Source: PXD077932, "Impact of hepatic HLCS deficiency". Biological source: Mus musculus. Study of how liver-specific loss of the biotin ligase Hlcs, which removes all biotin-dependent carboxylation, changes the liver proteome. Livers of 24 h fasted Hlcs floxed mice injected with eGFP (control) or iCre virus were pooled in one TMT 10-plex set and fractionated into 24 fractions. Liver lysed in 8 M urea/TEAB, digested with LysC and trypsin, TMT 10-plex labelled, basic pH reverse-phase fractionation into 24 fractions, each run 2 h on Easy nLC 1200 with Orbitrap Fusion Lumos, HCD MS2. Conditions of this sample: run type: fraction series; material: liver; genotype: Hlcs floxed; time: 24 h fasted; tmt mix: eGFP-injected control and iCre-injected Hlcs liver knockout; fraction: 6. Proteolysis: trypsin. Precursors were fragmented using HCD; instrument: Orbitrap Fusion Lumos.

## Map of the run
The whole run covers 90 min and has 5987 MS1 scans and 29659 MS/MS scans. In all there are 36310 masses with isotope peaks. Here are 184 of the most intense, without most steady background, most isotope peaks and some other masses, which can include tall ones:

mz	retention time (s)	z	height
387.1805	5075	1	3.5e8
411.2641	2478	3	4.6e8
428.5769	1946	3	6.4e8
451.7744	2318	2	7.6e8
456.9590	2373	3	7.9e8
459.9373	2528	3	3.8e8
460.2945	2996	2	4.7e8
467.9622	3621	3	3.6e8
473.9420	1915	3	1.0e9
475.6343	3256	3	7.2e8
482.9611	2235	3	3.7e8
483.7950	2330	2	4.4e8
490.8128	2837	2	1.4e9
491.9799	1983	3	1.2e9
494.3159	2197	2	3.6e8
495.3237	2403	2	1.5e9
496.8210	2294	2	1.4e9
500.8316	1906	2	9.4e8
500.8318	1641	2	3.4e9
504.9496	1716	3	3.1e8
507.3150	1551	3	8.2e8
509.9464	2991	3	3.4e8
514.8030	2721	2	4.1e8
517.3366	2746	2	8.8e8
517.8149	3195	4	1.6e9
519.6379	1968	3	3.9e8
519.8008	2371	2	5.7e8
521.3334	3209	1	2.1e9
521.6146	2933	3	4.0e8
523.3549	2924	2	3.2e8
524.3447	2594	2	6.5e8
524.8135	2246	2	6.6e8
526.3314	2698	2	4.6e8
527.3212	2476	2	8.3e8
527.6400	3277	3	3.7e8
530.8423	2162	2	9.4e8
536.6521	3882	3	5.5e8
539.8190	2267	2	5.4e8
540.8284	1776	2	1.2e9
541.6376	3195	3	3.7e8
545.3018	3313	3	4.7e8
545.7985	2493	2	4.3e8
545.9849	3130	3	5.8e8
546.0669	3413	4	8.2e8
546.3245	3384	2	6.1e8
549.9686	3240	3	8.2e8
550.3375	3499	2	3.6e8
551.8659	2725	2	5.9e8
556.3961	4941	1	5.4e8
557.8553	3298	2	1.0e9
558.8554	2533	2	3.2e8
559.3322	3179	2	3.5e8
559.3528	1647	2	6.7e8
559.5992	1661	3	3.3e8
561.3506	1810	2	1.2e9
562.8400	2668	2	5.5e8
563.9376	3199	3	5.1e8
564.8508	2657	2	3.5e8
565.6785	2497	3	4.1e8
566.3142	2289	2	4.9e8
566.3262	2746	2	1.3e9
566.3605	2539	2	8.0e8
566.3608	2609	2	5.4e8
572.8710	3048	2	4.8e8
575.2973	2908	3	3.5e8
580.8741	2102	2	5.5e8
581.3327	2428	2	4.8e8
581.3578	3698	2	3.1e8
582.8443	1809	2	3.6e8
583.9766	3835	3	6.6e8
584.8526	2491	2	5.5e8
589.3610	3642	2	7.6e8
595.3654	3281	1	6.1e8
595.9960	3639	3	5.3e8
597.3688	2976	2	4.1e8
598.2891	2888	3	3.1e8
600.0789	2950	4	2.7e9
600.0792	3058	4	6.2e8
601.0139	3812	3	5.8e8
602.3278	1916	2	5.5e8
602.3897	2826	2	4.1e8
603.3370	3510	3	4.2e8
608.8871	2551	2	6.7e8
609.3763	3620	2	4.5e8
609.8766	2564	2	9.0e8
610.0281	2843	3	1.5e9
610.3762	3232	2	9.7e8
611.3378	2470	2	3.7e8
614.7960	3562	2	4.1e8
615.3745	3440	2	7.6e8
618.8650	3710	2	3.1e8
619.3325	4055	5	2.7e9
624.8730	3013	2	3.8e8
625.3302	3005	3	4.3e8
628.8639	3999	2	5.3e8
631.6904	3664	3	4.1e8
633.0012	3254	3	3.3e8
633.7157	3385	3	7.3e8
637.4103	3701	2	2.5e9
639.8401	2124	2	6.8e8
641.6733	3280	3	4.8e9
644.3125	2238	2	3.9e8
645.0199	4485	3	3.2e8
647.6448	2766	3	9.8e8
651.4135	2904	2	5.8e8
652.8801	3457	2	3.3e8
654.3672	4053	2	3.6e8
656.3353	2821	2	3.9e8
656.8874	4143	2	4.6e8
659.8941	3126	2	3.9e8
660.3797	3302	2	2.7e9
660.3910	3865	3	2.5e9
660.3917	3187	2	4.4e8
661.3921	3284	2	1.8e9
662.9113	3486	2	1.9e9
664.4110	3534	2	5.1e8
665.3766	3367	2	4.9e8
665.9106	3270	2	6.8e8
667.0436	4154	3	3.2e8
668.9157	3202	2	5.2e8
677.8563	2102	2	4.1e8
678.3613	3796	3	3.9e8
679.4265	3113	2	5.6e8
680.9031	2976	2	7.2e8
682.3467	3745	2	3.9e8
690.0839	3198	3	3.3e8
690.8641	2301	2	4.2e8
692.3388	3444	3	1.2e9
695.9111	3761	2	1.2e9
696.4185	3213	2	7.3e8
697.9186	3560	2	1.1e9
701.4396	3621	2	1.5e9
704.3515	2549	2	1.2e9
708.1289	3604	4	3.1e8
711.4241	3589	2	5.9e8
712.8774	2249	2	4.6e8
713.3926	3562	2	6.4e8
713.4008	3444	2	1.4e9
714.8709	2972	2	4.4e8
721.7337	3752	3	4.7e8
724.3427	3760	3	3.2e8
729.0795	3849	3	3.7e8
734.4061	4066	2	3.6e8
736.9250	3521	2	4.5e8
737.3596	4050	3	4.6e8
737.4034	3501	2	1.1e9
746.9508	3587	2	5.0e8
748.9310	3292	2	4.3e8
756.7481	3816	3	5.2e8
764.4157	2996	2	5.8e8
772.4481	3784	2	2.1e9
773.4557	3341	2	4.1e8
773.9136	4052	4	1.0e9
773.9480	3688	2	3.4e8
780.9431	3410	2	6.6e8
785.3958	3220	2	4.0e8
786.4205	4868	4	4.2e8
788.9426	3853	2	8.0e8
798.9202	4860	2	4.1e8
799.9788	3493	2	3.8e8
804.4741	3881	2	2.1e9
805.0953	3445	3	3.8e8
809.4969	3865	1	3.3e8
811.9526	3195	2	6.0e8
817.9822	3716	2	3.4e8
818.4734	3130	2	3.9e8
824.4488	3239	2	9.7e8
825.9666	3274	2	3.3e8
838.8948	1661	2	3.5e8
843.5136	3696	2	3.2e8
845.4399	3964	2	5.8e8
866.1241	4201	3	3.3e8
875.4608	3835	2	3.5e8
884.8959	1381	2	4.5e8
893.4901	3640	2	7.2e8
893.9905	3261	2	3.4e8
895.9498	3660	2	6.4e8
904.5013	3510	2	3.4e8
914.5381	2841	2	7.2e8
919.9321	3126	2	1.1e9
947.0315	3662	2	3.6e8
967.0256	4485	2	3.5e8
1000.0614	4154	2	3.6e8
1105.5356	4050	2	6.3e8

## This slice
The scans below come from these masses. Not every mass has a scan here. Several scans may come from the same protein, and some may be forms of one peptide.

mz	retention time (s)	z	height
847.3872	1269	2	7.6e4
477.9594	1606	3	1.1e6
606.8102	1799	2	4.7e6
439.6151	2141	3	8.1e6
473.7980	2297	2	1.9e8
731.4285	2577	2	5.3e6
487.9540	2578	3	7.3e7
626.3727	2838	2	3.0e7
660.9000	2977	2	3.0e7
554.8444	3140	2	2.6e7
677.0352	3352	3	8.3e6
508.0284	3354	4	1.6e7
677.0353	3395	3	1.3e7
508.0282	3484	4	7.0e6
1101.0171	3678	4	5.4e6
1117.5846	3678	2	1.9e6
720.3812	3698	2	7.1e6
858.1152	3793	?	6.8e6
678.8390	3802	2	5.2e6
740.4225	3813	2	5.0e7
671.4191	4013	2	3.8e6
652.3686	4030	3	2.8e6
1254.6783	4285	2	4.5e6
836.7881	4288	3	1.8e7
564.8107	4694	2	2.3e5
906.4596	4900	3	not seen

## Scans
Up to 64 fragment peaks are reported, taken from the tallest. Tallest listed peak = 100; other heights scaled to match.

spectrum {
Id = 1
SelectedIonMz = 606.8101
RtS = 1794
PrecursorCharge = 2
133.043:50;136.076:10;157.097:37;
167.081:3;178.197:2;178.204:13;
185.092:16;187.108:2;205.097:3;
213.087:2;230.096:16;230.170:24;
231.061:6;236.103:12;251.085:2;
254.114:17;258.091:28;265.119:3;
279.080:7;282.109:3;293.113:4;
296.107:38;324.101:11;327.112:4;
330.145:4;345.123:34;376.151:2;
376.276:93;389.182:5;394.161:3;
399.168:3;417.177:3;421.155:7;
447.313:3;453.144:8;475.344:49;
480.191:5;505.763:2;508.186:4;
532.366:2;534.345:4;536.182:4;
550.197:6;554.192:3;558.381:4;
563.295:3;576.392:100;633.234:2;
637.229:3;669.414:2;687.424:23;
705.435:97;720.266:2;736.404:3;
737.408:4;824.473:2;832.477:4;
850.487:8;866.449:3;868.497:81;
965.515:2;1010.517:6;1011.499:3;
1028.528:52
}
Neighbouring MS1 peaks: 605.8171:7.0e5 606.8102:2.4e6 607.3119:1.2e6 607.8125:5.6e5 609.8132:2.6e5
Assignments: 376.276: y1, 475.344: y2, 576.392: y3, 705.435: y4, 868.497: y5, 1028.528: y6, 563.295: y7++, 185.092: b2, 345.123: b3, 508.186: b4, 637.229: b5, 558.381: y3-H2O, 687.424: y4-H2O, 850.487: y5-H2O, 1010.517: y6-H2O, 1011.499: y6-NH3, 505.763: y6-H2O++, 167.081: b2-H2O, 327.112: b3-H2O, 720.266: b6-H2O, 157.097: a2, 480.191: a4, 230.096: internal-PC(cam)-CO, 258.091: internal-PC(cam), 265.119: internal-YE-CO, 293.113: internal-YE, 296.107: internal-C(cam)Y-CO, 324.101: internal-C(cam)Y, 376.151: internal-YET-H2O, 394.161: internal-YET, 421.155: internal-PC(cam)Y, 453.144: internal-C(cam)YE, 550.197: internal-PC(cam)YE, 554.192: internal-C(cam)YET, 133.043: immonium C(cam), 136.076: immonium Y, 230.170: tag ion
Putative IDs:
1) SPC(cam)YETVK(tmt): 99%
From: Tetraspanin-4 (Tspan4, Q9DCK3)

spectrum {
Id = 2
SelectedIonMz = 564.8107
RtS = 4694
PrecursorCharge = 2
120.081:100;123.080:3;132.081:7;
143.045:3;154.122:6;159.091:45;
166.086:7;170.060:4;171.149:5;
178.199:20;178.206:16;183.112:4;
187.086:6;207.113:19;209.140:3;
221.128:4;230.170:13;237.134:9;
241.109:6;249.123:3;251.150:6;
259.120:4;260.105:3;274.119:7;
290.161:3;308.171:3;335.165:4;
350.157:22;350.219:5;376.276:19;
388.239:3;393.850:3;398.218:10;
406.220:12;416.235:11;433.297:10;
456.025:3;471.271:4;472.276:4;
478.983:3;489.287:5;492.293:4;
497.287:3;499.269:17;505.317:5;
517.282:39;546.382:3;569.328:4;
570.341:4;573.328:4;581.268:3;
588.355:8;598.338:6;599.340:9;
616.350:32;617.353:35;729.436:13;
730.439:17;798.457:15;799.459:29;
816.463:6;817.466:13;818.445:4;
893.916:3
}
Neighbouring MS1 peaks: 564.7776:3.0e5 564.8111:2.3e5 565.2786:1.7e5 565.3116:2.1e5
Assignments: 166.086: y1, 416.235: b2, 517.282: b3, 616.350: b4, 729.436: b5, 816.463: b6, 499.269: b3-H2O, 598.338: b4-H2O, 798.457: b6-H2O, 388.239: a2, 489.287: a3, 588.355: a4, 120.081: immonium F, 230.170: tag ion
Putative IDs:
1) (tmt)-DATVLSFF: 98%
From: Leucine-rich PPR motif-containing protein, mitochondrial (Lrpprc, Q6PB66)

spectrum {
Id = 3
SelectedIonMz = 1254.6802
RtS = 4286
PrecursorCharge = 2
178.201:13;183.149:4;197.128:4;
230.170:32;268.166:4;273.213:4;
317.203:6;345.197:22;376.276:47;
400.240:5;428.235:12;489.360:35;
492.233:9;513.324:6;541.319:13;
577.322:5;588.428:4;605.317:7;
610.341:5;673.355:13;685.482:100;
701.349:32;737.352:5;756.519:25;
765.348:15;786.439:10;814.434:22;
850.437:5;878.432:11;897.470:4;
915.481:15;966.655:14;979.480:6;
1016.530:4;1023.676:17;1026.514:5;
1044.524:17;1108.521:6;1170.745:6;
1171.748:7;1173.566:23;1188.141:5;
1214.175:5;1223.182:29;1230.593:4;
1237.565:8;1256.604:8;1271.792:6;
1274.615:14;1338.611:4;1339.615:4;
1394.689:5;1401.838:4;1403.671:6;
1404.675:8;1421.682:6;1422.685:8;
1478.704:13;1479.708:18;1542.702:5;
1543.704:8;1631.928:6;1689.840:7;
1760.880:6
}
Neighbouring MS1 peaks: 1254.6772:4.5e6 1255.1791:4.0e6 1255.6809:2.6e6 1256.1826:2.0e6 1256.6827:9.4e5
Assignments: 376.276: y1, 489.360: y2, 588.428: y3, 685.482: y4, 756.519: y5, 966.655: y7, 1023.676: y8, 1170.745: y9, 1271.792: y10, 345.197: b1, 492.233: b2, 605.317: b3, 765.348: b4, 878.432: b5, 979.480: b6, 1108.521: b7, 1237.565: b8, 1338.611: b9, 1542.702: b11, 428.235: b2-CH4SO, 541.319: b3-CH4SO, 701.349: b4-CH4SO, 814.434: b5-CH4SO, 915.481: b6-CH4SO, 1044.524: b7-CH4SO, 1173.566: b8-CH4SO, 1274.615: b9-CH4SO, 1421.682: b10-CH4SO, 1478.704: b11-CH4SO, 317.203: a1, 577.322: a3, 737.352: a4, 850.437: a5, 197.128: internal-PV, 268.166: internal-GPL, 230.170: tag ion, 1171.748: y9 M+1, 1339.615: b9 M+1, 1422.685: b10-CH4SO M+1, 1479.708: b11-CH4SO M+1, 1543.704: b11 M+1
Putative IDs:
1) (tmt)-DM(ox)LC(cam)ITEETFGPLAPVIK(tmt): 99%
From: Succinate-semialdehyde dehydrogenase, mitochondrial (Aldh5a1, Q8BWF0)

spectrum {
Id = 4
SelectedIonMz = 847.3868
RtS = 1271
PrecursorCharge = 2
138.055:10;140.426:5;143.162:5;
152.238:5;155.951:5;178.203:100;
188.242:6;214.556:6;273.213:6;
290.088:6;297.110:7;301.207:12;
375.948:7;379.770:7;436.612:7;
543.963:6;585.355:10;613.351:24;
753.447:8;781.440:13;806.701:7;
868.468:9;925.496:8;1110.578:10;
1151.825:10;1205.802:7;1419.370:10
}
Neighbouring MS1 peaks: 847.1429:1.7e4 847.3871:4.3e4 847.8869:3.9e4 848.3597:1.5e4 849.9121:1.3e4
Assignments: no ion series assigned
Putative IDs: not identified

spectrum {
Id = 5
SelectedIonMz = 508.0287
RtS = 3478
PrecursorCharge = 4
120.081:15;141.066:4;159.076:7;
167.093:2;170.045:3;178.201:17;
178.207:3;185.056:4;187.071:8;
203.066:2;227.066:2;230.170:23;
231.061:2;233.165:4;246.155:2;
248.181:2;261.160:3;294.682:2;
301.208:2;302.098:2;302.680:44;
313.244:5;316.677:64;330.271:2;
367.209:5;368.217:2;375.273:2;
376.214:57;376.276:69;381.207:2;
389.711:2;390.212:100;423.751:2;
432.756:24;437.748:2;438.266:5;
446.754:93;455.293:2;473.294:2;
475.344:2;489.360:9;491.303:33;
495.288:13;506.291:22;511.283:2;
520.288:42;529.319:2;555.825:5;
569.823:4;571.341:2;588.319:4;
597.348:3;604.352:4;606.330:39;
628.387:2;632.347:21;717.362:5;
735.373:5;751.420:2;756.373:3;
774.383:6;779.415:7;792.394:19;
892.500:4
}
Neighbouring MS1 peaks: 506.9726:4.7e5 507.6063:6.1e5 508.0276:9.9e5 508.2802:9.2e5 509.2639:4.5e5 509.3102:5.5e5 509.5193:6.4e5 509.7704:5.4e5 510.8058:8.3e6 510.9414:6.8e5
Assignments: 376.276: y1, 491.303: y2, 246.155: y2++, 606.330: y3, 735.373: y4, 792.394: y5, 301.208: b1, 438.266: b2, 495.288: b3, 632.347: b4, 316.677: b4++, 779.415: b5, 390.212: b5++, 892.500: b6, 446.754: b6++, 520.288: b7++, 569.823: b8++, 473.294: y2-H2O, 588.319: y3-H2O, 717.362: y4-H2O, 774.383: y5-H2O, 381.207: b5-H2O++, 437.748: b6-H2O++, 511.283: b7-H2O++, 604.352: a4, 751.420: a5, 159.076: internal-GE-CO, 187.071: internal-GE, 203.066: internal-DD-CO, 231.061: internal-DD, 233.165: internal-FL-CO, 261.160: internal-FL, 302.098: internal-GED, 120.081: immonium F, 230.170: tag ion
Putative IDs:
1) (tmt)-AHGHFLFVVGEDDK(tmt): 99%
From: Bile acid-CoA:amino acid N-acyltransferase (Baat, Q91X34)

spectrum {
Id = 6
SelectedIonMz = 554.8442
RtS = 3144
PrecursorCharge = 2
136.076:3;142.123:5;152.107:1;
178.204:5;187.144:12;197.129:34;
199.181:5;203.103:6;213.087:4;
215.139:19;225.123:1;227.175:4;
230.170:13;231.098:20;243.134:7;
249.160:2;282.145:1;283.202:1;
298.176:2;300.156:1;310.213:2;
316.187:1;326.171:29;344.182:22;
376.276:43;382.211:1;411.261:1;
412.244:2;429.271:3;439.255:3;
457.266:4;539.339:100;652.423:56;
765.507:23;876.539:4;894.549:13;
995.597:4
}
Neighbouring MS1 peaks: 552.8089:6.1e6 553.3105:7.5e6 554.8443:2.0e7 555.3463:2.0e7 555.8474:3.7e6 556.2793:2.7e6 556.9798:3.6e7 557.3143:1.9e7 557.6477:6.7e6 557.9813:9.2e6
Assignments: 376.276: y1, 539.339: y2, 652.423: y3, 765.507: y4, 894.549: y5, 995.597: y6, 215.139: b2, 344.182: b3, 457.266: b4, 876.539: y5-H2O, 197.129: b2-H2O, 326.171: b3-H2O, 439.255: b4-H2O, 187.144: a2, 316.187: a3, 429.271: a4, 199.181: internal-LL-CO, 203.103: internal-TE-CO, 213.087: internal-TE-H2O, 225.123: internal-EL-H2O, 227.175: internal-LL, 231.098: internal-TE, 243.134: internal-EL, 136.076: immonium Y, 230.170: tag ion
Putative IDs:
1) ITELLYK(tmt): 99%
From: Leucine-rich PPR motif-containing protein, mitochondrial (Lrpprc, Q6PB66)

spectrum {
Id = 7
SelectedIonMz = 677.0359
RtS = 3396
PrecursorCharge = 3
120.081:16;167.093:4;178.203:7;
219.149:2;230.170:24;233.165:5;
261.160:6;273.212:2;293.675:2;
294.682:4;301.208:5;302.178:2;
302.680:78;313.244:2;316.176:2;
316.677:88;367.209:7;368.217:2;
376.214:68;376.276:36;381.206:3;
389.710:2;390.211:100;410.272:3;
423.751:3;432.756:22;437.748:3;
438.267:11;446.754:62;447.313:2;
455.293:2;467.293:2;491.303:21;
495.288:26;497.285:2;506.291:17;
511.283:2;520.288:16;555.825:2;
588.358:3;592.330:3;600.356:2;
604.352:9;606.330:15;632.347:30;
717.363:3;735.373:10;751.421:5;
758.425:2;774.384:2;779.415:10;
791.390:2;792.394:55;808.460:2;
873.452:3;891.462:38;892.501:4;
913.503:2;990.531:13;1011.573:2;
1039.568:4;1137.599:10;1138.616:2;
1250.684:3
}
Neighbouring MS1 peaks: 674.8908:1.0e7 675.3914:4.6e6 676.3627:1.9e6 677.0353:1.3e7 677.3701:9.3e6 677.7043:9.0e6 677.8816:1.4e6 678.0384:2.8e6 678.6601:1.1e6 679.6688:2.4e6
Same neutral mass as scan 5, in a different charge state. Recurring here: that scan's b6, b6++, b7++, y1, y2, y3, y4 and y5.
Assignments: 376.276: y1, 491.303: y2, 606.330: y3, 735.373: y4, 792.394: y5, 891.462: y6, 990.531: y7, 1137.599: y8, 1250.684: y9, 301.208: b1, 438.267: b2, 495.288: b3, 632.347: b4, 316.677: b4++, 779.415: b5, 390.211: b5++, 892.501: b6, 446.754: b6++, 1039.568: b7, 520.288: b7++, 717.363: y4-H2O, 774.384: y5-H2O, 873.452: y6-H2O, 381.206: b5-H2O++, 437.748: b6-H2O++, 511.283: b7-H2O++, 273.212: a1, 410.272: a2, 467.293: a3, 604.352: a4, 751.421: a5, 1011.573: a7, 233.165: internal-FL-CO, 261.160: internal-FL, 120.081: immonium F, 230.170: tag ion
Putative IDs:
1) (tmt)-AHGHFLFVVGEDDK(tmt): 99%
From: Bile acid-CoA:amino acid N-acyltransferase (Baat, Q91X34)

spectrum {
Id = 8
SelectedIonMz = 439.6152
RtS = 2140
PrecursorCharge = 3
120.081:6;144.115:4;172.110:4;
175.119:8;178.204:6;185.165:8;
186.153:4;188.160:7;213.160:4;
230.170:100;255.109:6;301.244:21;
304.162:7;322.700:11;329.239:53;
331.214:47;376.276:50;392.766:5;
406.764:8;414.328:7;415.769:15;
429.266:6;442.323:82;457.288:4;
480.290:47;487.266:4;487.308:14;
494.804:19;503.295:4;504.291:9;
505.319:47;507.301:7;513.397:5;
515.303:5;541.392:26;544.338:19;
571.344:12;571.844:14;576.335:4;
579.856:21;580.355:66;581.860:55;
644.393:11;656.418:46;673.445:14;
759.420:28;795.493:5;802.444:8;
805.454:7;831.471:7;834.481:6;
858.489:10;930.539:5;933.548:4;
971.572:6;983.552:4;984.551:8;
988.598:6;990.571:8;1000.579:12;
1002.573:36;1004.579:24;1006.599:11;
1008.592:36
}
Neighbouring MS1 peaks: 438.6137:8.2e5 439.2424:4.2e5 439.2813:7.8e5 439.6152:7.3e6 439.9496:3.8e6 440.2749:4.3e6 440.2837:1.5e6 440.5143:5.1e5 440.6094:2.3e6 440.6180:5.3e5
Assignments: 376.276: y1, 505.319: y2, 331.214: y3++, 988.598: y6, 494.804: y6++, 329.239: b1, 442.323: b2, 541.392: b3, 656.418: b4, 406.764: b5++, 487.308: y2-H2O, 644.393: y3-NH3, 322.700: y3-NH3++, 759.420: y4-NH3, 858.489: y5-NH3, 971.572: y6-NH3, 795.493: b5-NH3, 301.244: a1, 414.328: a2, 513.397: a3, 185.165: internal-LV-CO, 213.160: internal-LV, 230.170: tag ion
Putative IDs:
1) (tmt)-VLVDREK(tmt): 99%
From: Leucine-rich PPR motif-containing protein, mitochondrial (Lrpprc, Q6PB66)

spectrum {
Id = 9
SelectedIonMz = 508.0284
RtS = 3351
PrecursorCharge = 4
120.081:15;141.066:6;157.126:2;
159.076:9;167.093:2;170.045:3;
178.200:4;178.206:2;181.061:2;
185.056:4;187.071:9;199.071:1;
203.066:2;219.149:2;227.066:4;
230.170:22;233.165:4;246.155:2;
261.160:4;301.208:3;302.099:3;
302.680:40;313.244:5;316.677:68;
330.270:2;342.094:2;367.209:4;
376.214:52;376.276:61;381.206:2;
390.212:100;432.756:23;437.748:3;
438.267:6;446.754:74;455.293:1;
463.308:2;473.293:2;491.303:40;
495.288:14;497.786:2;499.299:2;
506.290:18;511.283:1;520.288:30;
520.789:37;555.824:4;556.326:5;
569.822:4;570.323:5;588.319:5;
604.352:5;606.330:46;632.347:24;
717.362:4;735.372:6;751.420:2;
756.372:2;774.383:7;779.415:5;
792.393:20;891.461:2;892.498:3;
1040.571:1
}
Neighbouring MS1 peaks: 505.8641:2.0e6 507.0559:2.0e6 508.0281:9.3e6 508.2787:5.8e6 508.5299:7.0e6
Same precursor as scan 5, but 2 min earlier. Recurring here: that scan's b7++, b8++, y1, y2, y2++, y3, y4 and y5.
Assignments: 376.276: y1, 491.303: y2, 246.155: y2++, 606.330: y3, 735.372: y4, 792.393: y5, 891.461: y6, 301.208: b1, 438.267: b2, 495.288: b3, 632.347: b4, 316.677: b4++, 779.415: b5, 390.212: b5++, 892.498: b6, 446.754: b6++, 520.288: b7++, 569.822: b8++, 473.293: y2-H2O, 588.319: y3-H2O, 717.362: y4-H2O, 774.383: y5-H2O, 381.206: b5-H2O++, 437.748: b6-H2O++, 511.283: b7-H2O++, 604.352: a4, 751.420: a5, 159.076: internal-GE-CO, 187.071: internal-GE, 233.165: internal-FL-CO, 261.160: internal-FL, 302.099: internal-GED, 120.081: immonium F, 230.170: tag ion, 520.789: b7++ M+1, 570.323: b8++ M+1
Putative IDs:
1) (tmt)-AHGHFLFVVGEDDK(tmt): 99%
From: Bile acid-CoA:amino acid N-acyltransferase (Baat, Q91X34)

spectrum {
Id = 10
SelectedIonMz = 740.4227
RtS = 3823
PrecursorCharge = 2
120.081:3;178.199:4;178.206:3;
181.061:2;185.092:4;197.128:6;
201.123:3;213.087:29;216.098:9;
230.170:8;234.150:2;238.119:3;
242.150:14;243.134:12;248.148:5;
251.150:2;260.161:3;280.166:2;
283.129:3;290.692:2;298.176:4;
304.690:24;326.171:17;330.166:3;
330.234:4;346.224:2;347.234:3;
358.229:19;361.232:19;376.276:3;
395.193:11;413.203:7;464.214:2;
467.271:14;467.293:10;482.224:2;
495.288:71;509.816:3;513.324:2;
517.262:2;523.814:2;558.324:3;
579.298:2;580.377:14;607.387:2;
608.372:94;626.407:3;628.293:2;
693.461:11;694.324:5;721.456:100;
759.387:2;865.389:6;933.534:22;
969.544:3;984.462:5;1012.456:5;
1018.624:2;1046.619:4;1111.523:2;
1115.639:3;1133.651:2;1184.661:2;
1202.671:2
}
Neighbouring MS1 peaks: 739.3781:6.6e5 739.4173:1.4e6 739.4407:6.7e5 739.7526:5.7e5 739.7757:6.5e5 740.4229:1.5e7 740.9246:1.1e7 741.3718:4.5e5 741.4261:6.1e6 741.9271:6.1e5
Assignments: 260.161: y2, 759.387: y7, 358.229: b1, 495.288: b2, 608.372: b3, 721.456: b4, 933.534: b6, 467.271: b6++, 1046.619: b7, 523.814: b7++, 1133.651: b8, 242.150: y2-H2O, 243.134: y2-NH3, 330.166: y3-NH3, 1115.639: b8-H2O, 558.324: b8-H2O++, 1202.671: b9-H2O, 330.234: a1, 467.293: a2, 580.377: a3, 693.461: a4, 1018.624: a7, 185.092: internal-PD-CO, 201.123: internal-LS, 213.087: internal-PD, 216.098: internal-SQ, 251.150: internal-HL, 326.171: internal-LPD, 413.203: internal-PDLS, 628.293: internal-PDLSSQ, 230.170: tag ion
Putative IDs:
1) (tmt)-QHLLPDLSSQL: 99%
From: Bile acid-CoA:amino acid N-acyltransferase (Baat, Q91X34)

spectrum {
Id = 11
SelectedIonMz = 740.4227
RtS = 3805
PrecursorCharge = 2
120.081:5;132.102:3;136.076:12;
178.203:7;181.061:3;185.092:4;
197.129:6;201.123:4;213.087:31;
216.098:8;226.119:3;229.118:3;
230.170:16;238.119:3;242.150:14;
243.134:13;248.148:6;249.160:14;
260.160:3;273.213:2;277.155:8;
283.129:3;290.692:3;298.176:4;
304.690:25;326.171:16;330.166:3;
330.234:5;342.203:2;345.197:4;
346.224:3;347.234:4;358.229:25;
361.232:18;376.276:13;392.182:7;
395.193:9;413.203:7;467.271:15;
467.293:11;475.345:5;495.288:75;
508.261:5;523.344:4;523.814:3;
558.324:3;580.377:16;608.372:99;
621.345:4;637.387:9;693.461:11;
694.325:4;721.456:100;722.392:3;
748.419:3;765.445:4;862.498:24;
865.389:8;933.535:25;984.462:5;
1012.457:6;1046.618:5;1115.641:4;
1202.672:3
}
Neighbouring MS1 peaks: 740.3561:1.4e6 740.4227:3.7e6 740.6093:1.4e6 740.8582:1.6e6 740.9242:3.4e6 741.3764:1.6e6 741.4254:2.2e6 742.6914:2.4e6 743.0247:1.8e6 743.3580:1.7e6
Same precursor as scan 10 and at about the same time. Shared peaks include that scan's b2, b3, b4, b6, b6++, b7, b7++ and y2.
Assignments: 132.102: y1, 260.160: y2, 358.229: b1, 495.288: b2, 608.372: b3, 721.456: b4, 933.535: b6, 467.271: b6++, 1046.618: b7, 523.814: b7++, 242.150: y2-H2O, 243.134: y2-NH3, 330.166: y3-NH3, 1115.641: b8-H2O, 558.324: b8-H2O++, 1202.672: b9-H2O, 330.234: a1, 467.293: a2, 580.377: a3, 693.461: a4, 185.092: internal-PD-CO, 201.123: internal-LS, 213.087: internal-PD, 216.098: internal-SQ, 229.118: internal-DL, 326.171: internal-LPD, 413.203: internal-PDLS, 230.170: tag ion
Putative IDs:
1) (tmt)-QHLLPDLSSQL: 99%
From: Bile acid-CoA:amino acid N-acyltransferase (Baat, Q91X34)

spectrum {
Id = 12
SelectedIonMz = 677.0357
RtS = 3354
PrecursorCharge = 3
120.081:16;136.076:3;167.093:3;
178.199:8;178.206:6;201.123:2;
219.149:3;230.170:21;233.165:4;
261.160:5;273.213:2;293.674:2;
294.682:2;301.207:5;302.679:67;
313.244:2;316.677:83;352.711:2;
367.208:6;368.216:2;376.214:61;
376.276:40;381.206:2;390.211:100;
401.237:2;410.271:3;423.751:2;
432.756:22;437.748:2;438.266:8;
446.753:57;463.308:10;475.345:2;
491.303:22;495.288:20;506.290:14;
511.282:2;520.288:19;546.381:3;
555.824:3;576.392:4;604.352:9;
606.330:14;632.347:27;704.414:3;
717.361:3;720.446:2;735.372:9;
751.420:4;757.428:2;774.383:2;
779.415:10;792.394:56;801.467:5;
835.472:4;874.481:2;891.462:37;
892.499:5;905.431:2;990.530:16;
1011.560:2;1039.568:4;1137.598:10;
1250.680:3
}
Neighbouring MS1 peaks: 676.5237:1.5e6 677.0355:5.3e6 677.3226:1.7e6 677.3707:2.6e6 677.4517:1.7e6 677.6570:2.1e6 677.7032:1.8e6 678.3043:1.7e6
The same neutral mass as scan 5, in a different charge state, but 2 min earlier. Shared peaks include that scan's b6, b6++, b7++, y1, y2, y3, y4 and y5.
Assignments: 376.276: y1, 491.303: y2, 606.330: y3, 735.372: y4, 792.394: y5, 891.462: y6, 990.530: y7, 1137.598: y8, 1250.680: y9, 301.207: b1, 438.266: b2, 495.288: b3, 632.347: b4, 316.677: b4++, 779.415: b5, 390.211: b5++, 892.499: b6, 446.753: b6++, 1039.568: b7, 520.288: b7++, 717.361: y4-H2O, 774.383: y5-H2O, 381.206: b5-H2O++, 874.481: b6-H2O, 437.748: b6-H2O++, 511.282: b7-H2O++, 273.213: a1, 410.271: a2, 604.352: a4, 751.420: a5, 233.165: internal-FL-CO, 261.160: internal-FL, 120.081: immonium F, 230.170: tag ion
Putative IDs:
1) (tmt)-AHGHFLFVVGEDDK(tmt): 99%
From: Bile acid-CoA:amino acid N-acyltransferase (Baat, Q91X34)

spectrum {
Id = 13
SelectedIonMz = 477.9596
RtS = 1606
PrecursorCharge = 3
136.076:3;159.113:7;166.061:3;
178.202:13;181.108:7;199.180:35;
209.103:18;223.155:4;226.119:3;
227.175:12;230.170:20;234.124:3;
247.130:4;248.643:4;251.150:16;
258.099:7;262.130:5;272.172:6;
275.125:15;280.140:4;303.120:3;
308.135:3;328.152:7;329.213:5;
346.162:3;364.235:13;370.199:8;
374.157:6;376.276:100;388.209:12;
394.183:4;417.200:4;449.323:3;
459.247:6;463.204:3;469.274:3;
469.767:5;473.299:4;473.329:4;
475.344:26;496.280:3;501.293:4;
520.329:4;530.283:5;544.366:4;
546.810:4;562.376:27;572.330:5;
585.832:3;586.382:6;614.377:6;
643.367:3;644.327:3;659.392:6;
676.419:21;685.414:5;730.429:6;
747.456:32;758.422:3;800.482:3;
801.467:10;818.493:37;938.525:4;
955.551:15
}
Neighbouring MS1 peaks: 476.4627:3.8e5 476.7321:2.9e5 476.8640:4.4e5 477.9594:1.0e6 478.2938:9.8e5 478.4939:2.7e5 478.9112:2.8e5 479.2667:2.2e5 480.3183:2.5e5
Assignments: 376.276: y1, 475.344: y2, 562.376: y3, 676.419: y4, 747.456: y5, 818.493: y6, 955.551: y7, 546.810: y8++, 227.175: b2, 614.377: b5, 685.414: b6, 544.366: y3-H2O, 659.392: y4-NH3, 730.429: y5-NH3, 800.482: y6-H2O, 801.467: y6-NH3, 938.525: y7-NH3, 469.274: y7-H2O++, 469.767: y7-NH3++, 199.180: a2, 586.382: a5, 181.108: internal-HA-CO, 209.103: internal-HA, 223.155: internal-LH-CO, 247.130: internal-HH-CO, 251.150: internal-LH, 275.125: internal-HH, 280.140: internal-HAA, 346.162: internal-HHA, 364.235: internal-LLH, 388.209: internal-LHH, 394.183: internal-HAAN, 417.200: internal-HHAA, 459.247: internal-LHHA, 501.293: internal-LLHH, 230.170: tag ion
Putative IDs:
1) ILLHHAANSVK(tmt): 99%
From: Succinate-semialdehyde dehydrogenase, mitochondrial (Aldh5a1, Q8BWF0)

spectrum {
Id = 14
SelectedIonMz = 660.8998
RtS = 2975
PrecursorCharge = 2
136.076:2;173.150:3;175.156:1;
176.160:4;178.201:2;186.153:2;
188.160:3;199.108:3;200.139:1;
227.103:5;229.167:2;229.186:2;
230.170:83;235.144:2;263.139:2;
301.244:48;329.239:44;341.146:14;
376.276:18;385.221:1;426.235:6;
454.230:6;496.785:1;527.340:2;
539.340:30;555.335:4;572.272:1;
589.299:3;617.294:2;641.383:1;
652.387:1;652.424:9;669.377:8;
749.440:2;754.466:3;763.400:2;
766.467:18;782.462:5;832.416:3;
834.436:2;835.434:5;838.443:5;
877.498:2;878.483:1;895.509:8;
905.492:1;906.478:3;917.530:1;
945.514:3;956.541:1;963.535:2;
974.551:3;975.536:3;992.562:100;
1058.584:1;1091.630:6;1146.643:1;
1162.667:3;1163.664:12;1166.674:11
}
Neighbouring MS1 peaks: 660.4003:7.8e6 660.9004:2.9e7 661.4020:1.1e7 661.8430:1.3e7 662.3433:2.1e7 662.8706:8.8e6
Assignments: 376.276: y1, 539.340: y2, 652.424: y3, 766.467: y4, 895.509: y5, 992.562: y6, 496.785: y6++, 329.239: b1, 555.335: b3, 669.377: b4, 782.462: b5, 749.440: y4-NH3, 877.498: y5-H2O, 878.483: y5-NH3, 974.551: y6-H2O, 975.536: y6-NH3, 301.244: a1, 527.340: a3, 641.383: a4, 754.466: a5, 652.387: precursor-NH3++, 199.108: internal-PE-CO, 227.103: internal-PE, 341.146: internal-PEN, 454.230: internal-PENI, 617.294: internal-PENIY, 136.076: immonium Y, 230.170: tag ion
Putative IDs:
1) (tmt)-VPENIYK(tmt): 99%
From: Leucine-rich PPR motif-containing protein, mitochondrial (Lrpprc, Q6PB66)

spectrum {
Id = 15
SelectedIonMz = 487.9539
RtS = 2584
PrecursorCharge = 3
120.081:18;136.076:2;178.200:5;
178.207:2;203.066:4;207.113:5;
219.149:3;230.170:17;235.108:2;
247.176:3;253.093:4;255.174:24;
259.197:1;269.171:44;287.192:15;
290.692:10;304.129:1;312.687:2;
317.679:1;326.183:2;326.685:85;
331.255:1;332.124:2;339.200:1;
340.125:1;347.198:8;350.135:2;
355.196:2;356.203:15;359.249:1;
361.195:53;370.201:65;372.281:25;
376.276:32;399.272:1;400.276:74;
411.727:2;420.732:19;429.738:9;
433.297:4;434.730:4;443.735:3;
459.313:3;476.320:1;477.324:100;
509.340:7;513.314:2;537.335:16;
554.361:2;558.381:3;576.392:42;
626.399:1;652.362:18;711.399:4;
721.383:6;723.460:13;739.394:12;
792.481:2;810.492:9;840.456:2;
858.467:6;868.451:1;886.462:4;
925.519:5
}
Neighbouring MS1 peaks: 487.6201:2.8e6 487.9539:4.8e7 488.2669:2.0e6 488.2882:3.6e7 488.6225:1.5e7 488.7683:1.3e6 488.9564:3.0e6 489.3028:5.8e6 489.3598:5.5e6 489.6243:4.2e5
Assignments: 376.276: y1, 477.324: y2, 576.392: y3, 723.460: y4, 810.492: y5, 925.519: y6, 287.192: b1, 400.276: b2, 537.335: b3, 269.171: b3++, 652.362: b4, 326.685: b4++, 739.394: b5, 370.201: b5++, 886.462: b6, 443.735: b6++, 359.249: y1-NH3, 459.313: y2-H2O, 558.381: y3-H2O, 792.481: y5-H2O, 317.679: b4-H2O++, 721.383: b5-H2O, 361.195: b5-H2O++, 868.451: b6-H2O, 434.730: b6-H2O++, 259.197: a1, 372.281: a2, 509.340: a3, 711.399: a5, 858.467: a6, 203.066: internal-DS, 207.113: internal-SF-CO, 235.108: internal-SF, 253.093: internal-HD, 332.124: internal-DSF-H2O, 340.125: internal-HDS, 350.135: internal-DSF, 120.081: immonium F, 230.170: tag ion
Putative IDs:
1) (tmt)-GIHDSFVTK(tmt): 99%
From: Succinate-semialdehyde dehydrogenase, mitochondrial (Aldh5a1, Q8BWF0)

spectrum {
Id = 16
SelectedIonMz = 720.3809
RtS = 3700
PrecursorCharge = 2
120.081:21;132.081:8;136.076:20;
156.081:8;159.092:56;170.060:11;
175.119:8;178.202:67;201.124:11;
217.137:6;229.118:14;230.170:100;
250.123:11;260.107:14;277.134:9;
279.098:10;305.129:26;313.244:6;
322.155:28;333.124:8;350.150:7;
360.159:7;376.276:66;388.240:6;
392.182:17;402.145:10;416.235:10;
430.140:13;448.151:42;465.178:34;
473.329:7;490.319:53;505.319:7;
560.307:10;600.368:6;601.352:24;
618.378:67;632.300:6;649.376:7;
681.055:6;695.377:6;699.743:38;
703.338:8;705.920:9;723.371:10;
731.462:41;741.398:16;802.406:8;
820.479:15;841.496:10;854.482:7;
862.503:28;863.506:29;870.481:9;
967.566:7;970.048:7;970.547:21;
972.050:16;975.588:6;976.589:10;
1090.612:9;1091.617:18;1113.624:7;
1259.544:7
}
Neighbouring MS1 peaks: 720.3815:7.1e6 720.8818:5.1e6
Assignments: 376.276: y1, 490.319: y2, 618.378: y3, 731.462: y4, 862.503: y5, 975.588: y6, 1090.612: y7, 350.150: b2, 465.178: b3, 600.368: y3-H2O, 601.352: y3-NH3, 322.155: a2, 360.159: internal-DLM, 392.182: internal-YDL, 136.076: immonium Y, 159.092: immonium W, 230.170: tag ion, 863.506: y5 M+1
Putative IDs:
1) WYDLMIQNK(tmt): 99%
From: Succinate-semialdehyde dehydrogenase, mitochondrial (Aldh5a1, Q8BWF0)

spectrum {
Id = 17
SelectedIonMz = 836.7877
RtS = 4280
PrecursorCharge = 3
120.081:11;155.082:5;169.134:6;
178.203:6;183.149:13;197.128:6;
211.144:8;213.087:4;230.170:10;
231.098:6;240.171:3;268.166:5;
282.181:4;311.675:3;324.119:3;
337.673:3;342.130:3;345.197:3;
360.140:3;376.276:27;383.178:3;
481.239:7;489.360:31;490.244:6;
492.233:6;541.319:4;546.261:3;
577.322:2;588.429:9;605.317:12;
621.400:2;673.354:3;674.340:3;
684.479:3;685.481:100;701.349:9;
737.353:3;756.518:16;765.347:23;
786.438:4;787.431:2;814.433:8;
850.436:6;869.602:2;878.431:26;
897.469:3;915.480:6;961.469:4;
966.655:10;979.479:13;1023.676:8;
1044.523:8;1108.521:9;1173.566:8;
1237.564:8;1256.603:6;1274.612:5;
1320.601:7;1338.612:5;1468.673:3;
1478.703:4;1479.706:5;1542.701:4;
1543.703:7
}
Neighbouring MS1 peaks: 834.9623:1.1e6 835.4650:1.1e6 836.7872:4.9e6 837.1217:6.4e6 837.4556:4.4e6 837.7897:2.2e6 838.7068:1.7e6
Same neutral mass as scan 3, in a different charge state and at about the same time. The peaks in common include scan 3's b11, y1, y2, y3, y4, y5, y7 and y8.
Assignments: 376.276: y1, 489.360: y2, 588.429: y3, 685.481: y4, 756.518: y5, 869.602: y6, 966.655: y7, 1023.676: y8, 345.197: b1, 492.233: b2, 605.317: b3, 765.347: b4, 878.431: b5, 979.479: b6, 1108.521: b7, 1237.564: b8, 1338.612: b9, 1542.701: b11, 541.319: b3-CH4SO, 701.349: b4-CH4SO, 814.433: b5-CH4SO, 915.480: b6-CH4SO, 961.469: b6-H2O, 1044.523: b7-CH4SO, 1173.566: b8-CH4SO, 1274.612: b9-CH4SO, 1320.601: b9-H2O, 1478.703: b11-CH4SO, 577.322: a3, 737.353: a4, 850.436: a5, 155.082: internal-GP, 169.134: internal-PV-CO, 183.149: internal-PL-CO, 197.128: internal-PV, 211.144: internal-PL, 213.087: internal-TE-H2O, 231.098: internal-TE, 268.166: internal-GPL, 282.181: internal-PLA, 342.130: internal-TEE-H2O, 360.140: internal-TEE, 120.081: immonium F, 230.170: tag ion, 1479.706: b11-CH4SO M+1, 1543.703: b11 M+1
Putative IDs:
1) (tmt)-DM(ox)LC(cam)ITEETFGPLAPVIK(tmt): 99%
From: Succinate-semialdehyde dehydrogenase, mitochondrial (Aldh5a1, Q8BWF0)

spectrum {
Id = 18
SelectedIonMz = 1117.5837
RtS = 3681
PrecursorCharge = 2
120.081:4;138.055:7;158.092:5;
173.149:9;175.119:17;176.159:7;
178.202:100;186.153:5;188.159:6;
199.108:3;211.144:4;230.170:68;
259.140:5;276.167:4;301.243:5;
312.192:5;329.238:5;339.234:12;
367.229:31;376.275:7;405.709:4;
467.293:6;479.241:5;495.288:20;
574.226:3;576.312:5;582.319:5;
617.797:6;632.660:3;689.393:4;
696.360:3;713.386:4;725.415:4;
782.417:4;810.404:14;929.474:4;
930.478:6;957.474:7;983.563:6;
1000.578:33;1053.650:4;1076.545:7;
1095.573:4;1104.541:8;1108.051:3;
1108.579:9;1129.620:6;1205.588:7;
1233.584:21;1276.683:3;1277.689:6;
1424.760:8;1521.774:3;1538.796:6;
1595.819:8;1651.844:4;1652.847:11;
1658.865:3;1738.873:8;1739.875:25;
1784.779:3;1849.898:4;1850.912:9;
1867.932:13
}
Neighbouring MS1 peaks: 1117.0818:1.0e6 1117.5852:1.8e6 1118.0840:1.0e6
Assignments: 175.119: y1, 276.167: y2, 576.312: y5, 689.393: y6, 1000.578: y9, 1129.620: y10, 1276.683: y11, 1651.844: y15, 1738.873: y16, 367.229: b1, 495.288: b2, 582.319: b3, 696.360: b5, 810.404: b6, 957.474: b7, 1104.541: b8, 1233.584: b9, 158.092: y1-NH3, 259.140: y2-NH3, 1849.898: y17-NH3, 339.234: a1, 467.293: a2, 929.474: a7, 1076.545: a8, 1205.588: a9, 312.192: internal-PTL, 120.081: immonium F, 230.170: tag ion, 930.478: a7 M+1, 1277.689: y11 M+1, 1652.847: y15 M+1, 1739.875: y16 M+1, 1850.912: y17-NH3 M+1
Putative IDs:
1) (tmt)-HQSGGNFFEPTLLSNVTR at M+1: 99%
From: Succinate-semialdehyde dehydrogenase, mitochondrial (Aldh5a1, Q8BWF0)

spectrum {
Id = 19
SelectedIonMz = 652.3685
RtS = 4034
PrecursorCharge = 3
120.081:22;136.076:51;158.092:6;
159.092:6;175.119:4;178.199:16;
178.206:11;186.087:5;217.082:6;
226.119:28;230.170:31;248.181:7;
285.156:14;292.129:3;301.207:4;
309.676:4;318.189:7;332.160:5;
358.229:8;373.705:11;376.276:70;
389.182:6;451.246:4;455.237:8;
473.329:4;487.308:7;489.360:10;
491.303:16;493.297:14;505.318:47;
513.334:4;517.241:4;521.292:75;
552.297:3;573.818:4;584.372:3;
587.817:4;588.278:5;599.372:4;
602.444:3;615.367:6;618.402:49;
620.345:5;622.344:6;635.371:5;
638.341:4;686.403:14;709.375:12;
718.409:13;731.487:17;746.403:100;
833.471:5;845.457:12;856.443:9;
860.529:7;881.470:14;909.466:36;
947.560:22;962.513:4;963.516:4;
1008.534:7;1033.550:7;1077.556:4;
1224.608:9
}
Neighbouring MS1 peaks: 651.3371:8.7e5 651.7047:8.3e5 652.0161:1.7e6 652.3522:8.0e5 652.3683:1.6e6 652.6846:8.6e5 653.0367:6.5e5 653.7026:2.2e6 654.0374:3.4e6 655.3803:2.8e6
Assignments: 376.276: y1, 505.318: y2, 618.402: y3, 731.487: y4, 860.529: y5, 947.560: y6, 552.297: y12+++, 301.207: b1, 358.229: b2, 521.292: b3, 746.403: b5, 909.466: b6, 1008.534: b7, 1224.608: b9, 487.308: y2-H2O, 1077.556: b8-H2O, 493.297: a3, 718.409: a5, 881.470: a6, 217.082: internal-SE, 226.119: internal-PQ, 292.129: internal-QY, 389.182: internal-YPQ, 136.076: immonium Y, 230.170: tag ion
Putative IDs:
1) (tmt)-AGYPQYVSEILEK(tmt): 99%
From: Leucine-rich PPR motif-containing protein, mitochondrial (Lrpprc, Q6PB66)

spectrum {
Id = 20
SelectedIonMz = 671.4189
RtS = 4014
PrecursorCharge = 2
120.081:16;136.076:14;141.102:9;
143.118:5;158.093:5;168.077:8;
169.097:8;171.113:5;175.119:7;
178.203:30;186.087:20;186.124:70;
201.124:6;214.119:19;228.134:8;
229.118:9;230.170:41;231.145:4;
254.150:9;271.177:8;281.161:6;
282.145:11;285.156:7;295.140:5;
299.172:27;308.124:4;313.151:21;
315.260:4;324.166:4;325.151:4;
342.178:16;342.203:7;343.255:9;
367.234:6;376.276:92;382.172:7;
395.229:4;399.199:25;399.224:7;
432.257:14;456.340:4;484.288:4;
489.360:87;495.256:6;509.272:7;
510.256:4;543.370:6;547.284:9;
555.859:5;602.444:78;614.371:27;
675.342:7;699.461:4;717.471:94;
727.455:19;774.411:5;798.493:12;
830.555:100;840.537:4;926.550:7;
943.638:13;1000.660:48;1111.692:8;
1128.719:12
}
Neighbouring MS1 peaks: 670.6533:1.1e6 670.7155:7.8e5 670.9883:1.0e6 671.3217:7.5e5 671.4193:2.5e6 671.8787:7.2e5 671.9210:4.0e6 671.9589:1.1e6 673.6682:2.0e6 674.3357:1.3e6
Assignments: 376.276: y1, 489.360: y2, 602.444: y3, 717.471: y4, 830.555: y5, 943.638: y6, 1000.660: y7, 1128.719: y8, 214.119: b2, 342.178: b3, 399.199: b4, 699.461: y4-H2O, 1111.692: y8-NH3, 555.859: y8-H2O++, 324.166: b3-H2O, 325.151: b3-NH3, 382.172: b4-NH3, 495.256: b5-NH3, 186.124: a2, 143.118: internal-GI-CO, 158.093: internal-QG-CO, 171.113: internal-GI, 186.087: internal-QG, 201.124: internal-ID-CO, 228.134: internal-VQ, 229.118: internal-ID, 285.156: internal-VQG, 299.172: internal-QGI, 342.203: internal-IID, 399.224: internal-GIID, 230.170: tag ion
Putative IDs:
1) NVQGIIDILK(tmt): 99%
From: Leucine-rich PPR motif-containing protein, mitochondrial (Lrpprc, Q6PB66)

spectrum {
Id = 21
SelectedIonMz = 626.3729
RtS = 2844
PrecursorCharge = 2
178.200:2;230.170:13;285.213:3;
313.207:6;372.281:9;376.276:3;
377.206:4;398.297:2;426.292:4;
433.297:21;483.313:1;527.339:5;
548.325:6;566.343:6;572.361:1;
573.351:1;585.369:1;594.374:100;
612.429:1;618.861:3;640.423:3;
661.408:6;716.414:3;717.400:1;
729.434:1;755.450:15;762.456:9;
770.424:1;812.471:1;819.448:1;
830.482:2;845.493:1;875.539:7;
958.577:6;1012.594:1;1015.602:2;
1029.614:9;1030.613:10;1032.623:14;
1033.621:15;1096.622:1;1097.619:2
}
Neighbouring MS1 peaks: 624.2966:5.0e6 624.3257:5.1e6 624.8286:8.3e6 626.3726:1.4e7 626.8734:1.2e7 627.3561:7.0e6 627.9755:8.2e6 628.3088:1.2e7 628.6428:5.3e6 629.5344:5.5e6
Assignments: 376.276: y1, 433.297: y2, 548.325: y3, 661.408: y4, 762.456: y5, 875.539: y6, 377.206: b1, 819.448: b5, 426.292: b2-CH4SO, 527.339: b3-CH4SO, 640.423: b4-CH4SO, 755.450: b5-CH4SO, 812.471: b6-CH4SO, 594.374: precursor-CH4SO++, 230.170: tag ion
Putative IDs:
1) (tmt)-M(ox)ITIDGK(tmt): 99%
From: Ras-related protein Rab-2A (Rab2a, P53994)

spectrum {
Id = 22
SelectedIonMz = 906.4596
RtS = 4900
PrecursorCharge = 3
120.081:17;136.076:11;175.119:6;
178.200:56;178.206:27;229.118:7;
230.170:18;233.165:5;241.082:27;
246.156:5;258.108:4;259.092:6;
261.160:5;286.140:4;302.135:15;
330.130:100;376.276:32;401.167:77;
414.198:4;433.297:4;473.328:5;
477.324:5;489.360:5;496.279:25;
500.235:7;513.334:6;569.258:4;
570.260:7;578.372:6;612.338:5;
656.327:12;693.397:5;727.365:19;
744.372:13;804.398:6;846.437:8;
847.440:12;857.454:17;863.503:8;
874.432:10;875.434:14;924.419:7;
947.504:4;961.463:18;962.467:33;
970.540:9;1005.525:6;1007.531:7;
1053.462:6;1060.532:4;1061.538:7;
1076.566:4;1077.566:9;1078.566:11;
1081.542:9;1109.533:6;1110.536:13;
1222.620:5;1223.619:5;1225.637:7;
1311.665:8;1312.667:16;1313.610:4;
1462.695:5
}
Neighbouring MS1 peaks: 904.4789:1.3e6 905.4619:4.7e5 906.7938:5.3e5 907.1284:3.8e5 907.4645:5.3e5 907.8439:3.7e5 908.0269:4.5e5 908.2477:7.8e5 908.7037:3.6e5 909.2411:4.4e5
Assignments: 175.119: y1, 246.156: y2, 924.419: y7, 1053.462: y8, 1313.610: y10, 744.372: b5, 857.454: b6, 970.540: b7, 120.081: immonium F, 136.076: immonium Y, 230.170: tag ion
Putative IDs:
1) (tmt)-EAQGEILYSALFLEWFSEEAR: 90%
From: Succinate-semialdehyde dehydrogenase, mitochondrial (Aldh5a1, Q8BWF0)

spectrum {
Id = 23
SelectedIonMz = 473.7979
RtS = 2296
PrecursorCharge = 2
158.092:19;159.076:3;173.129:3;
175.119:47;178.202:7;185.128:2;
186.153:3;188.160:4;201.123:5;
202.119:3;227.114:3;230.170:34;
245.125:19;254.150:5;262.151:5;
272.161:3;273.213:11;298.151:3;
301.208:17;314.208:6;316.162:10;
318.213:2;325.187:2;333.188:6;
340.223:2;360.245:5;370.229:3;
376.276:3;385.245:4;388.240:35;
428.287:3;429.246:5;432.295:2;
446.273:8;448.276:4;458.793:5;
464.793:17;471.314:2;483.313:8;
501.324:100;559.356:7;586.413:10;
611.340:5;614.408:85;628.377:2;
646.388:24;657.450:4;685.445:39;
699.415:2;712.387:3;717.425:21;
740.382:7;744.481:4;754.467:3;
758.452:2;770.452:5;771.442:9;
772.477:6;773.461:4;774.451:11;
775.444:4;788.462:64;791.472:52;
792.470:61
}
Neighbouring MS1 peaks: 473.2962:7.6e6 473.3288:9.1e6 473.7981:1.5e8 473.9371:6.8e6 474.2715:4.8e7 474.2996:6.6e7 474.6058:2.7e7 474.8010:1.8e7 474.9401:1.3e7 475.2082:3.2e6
Assignments: 175.119: y1, 262.151: y2, 333.188: y3, 446.273: y4, 559.356: y5, 646.388: y6, 301.208: b1, 388.240: b2, 501.324: b3, 614.408: b4, 685.445: b5, 772.477: b6, 158.092: y1-NH3, 245.125: y2-NH3, 316.162: y3-NH3, 429.246: y4-NH3, 628.377: y6-H2O, 370.229: b2-H2O, 483.313: b3-H2O, 754.467: b6-H2O, 273.213: a1, 360.245: a2, 586.413: a4, 657.450: a5, 744.481: a6, 464.793: precursor-H2O++, 159.076: internal-AS, 173.129: internal-SL-CO, 185.128: internal-LA, 201.123: internal-SL, 254.150: internal-LAS-H2O, 272.161: internal-LAS, 314.208: internal-SLL, 385.245: internal-SLLA, 230.170: tag ion
Putative IDs:
1) (tmt)-ASLLASR: 99%
From: Bile acid-CoA:amino acid N-acyltransferase (Baat, Q91X34)

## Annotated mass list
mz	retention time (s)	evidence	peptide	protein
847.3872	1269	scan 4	not assigned	-
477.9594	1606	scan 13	ILLHHAANSVK(tmt)	Aldh5a1
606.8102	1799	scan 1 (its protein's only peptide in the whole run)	SPC(cam)YETVK(tmt)	Tspan4 (rests on one peptide)
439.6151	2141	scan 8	(tmt)-VLVDREK(tmt)	Lrpprc
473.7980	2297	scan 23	(tmt)-ASLLASR	Baat
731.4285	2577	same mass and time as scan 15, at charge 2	(tmt)-GIHDSFVTK(tmt)	Aldh5a1
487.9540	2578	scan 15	(tmt)-GIHDSFVTK(tmt)	Aldh5a1
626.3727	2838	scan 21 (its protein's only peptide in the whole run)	(tmt)-M(ox)ITIDGK(tmt)	Rab2a (rests on one peptide)
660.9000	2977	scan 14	(tmt)-VPENIYK(tmt)	Lrpprc
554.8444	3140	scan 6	ITELLYK(tmt)	Lrpprc
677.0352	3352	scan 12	(tmt)-AHGHFLFVVGEDDK(tmt)	Baat
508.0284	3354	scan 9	(tmt)-AHGHFLFVVGEDDK(tmt)	Baat
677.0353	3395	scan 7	(tmt)-AHGHFLFVVGEDDK(tmt)	Baat
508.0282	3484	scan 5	(tmt)-AHGHFLFVVGEDDK(tmt)	Baat
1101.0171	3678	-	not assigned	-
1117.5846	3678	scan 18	(tmt)-HQSGGNFFEPTLLSNVTR at M+1	Aldh5a1
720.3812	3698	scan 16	WYDLMIQNK(tmt)	Aldh5a1
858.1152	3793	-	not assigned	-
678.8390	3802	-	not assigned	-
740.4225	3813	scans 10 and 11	(tmt)-QHLLPDLSSQL	Baat
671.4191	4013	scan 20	NVQGIIDILK(tmt)	Lrpprc
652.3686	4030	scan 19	(tmt)-AGYPQYVSEILEK(tmt)	Lrpprc
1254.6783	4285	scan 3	(tmt)-DM(ox)LC(cam)ITEETFGPLAPVIK(tmt)	Aldh5a1
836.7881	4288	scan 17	(tmt)-DM(ox)LC(cam)ITEETFGPLAPVIK(tmt)	Aldh5a1
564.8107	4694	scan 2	(tmt)-DATVLSFF	Lrpprc
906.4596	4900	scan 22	(tmt)-EAQGEILYSALFLEWFSEEAR	Aldh5a1

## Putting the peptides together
- Scans 2, 6, 8, 14, 19 and 20: 6 peptides of Leucine-rich PPR motif-containing protein, mitochondrial (Lrpprc, Q6PB66). These scans cover residues 314-326, 453-462, 559-565, 617-623, 643-649 and 782-789 of its 1392 residues.
- Scans 3, 13, 15, 16, 17, 18 and 22: 6 peptides of Succinate-semialdehyde dehydrogenase, mitochondrial (Aldh5a1, Q8BWF0). These scans cover residues 115-123, 140-160, 279-289, 339-347 and 401-436 of its 523 residues.
- Scans 5, 7, 9, 10, 11, 12 and 23: 3 peptides of Bile acid-CoA:amino acid N-acyltransferase (Baat, Q91X34). These scans cover residues 178-184, 316-329 and 410-420 of its 420 residues.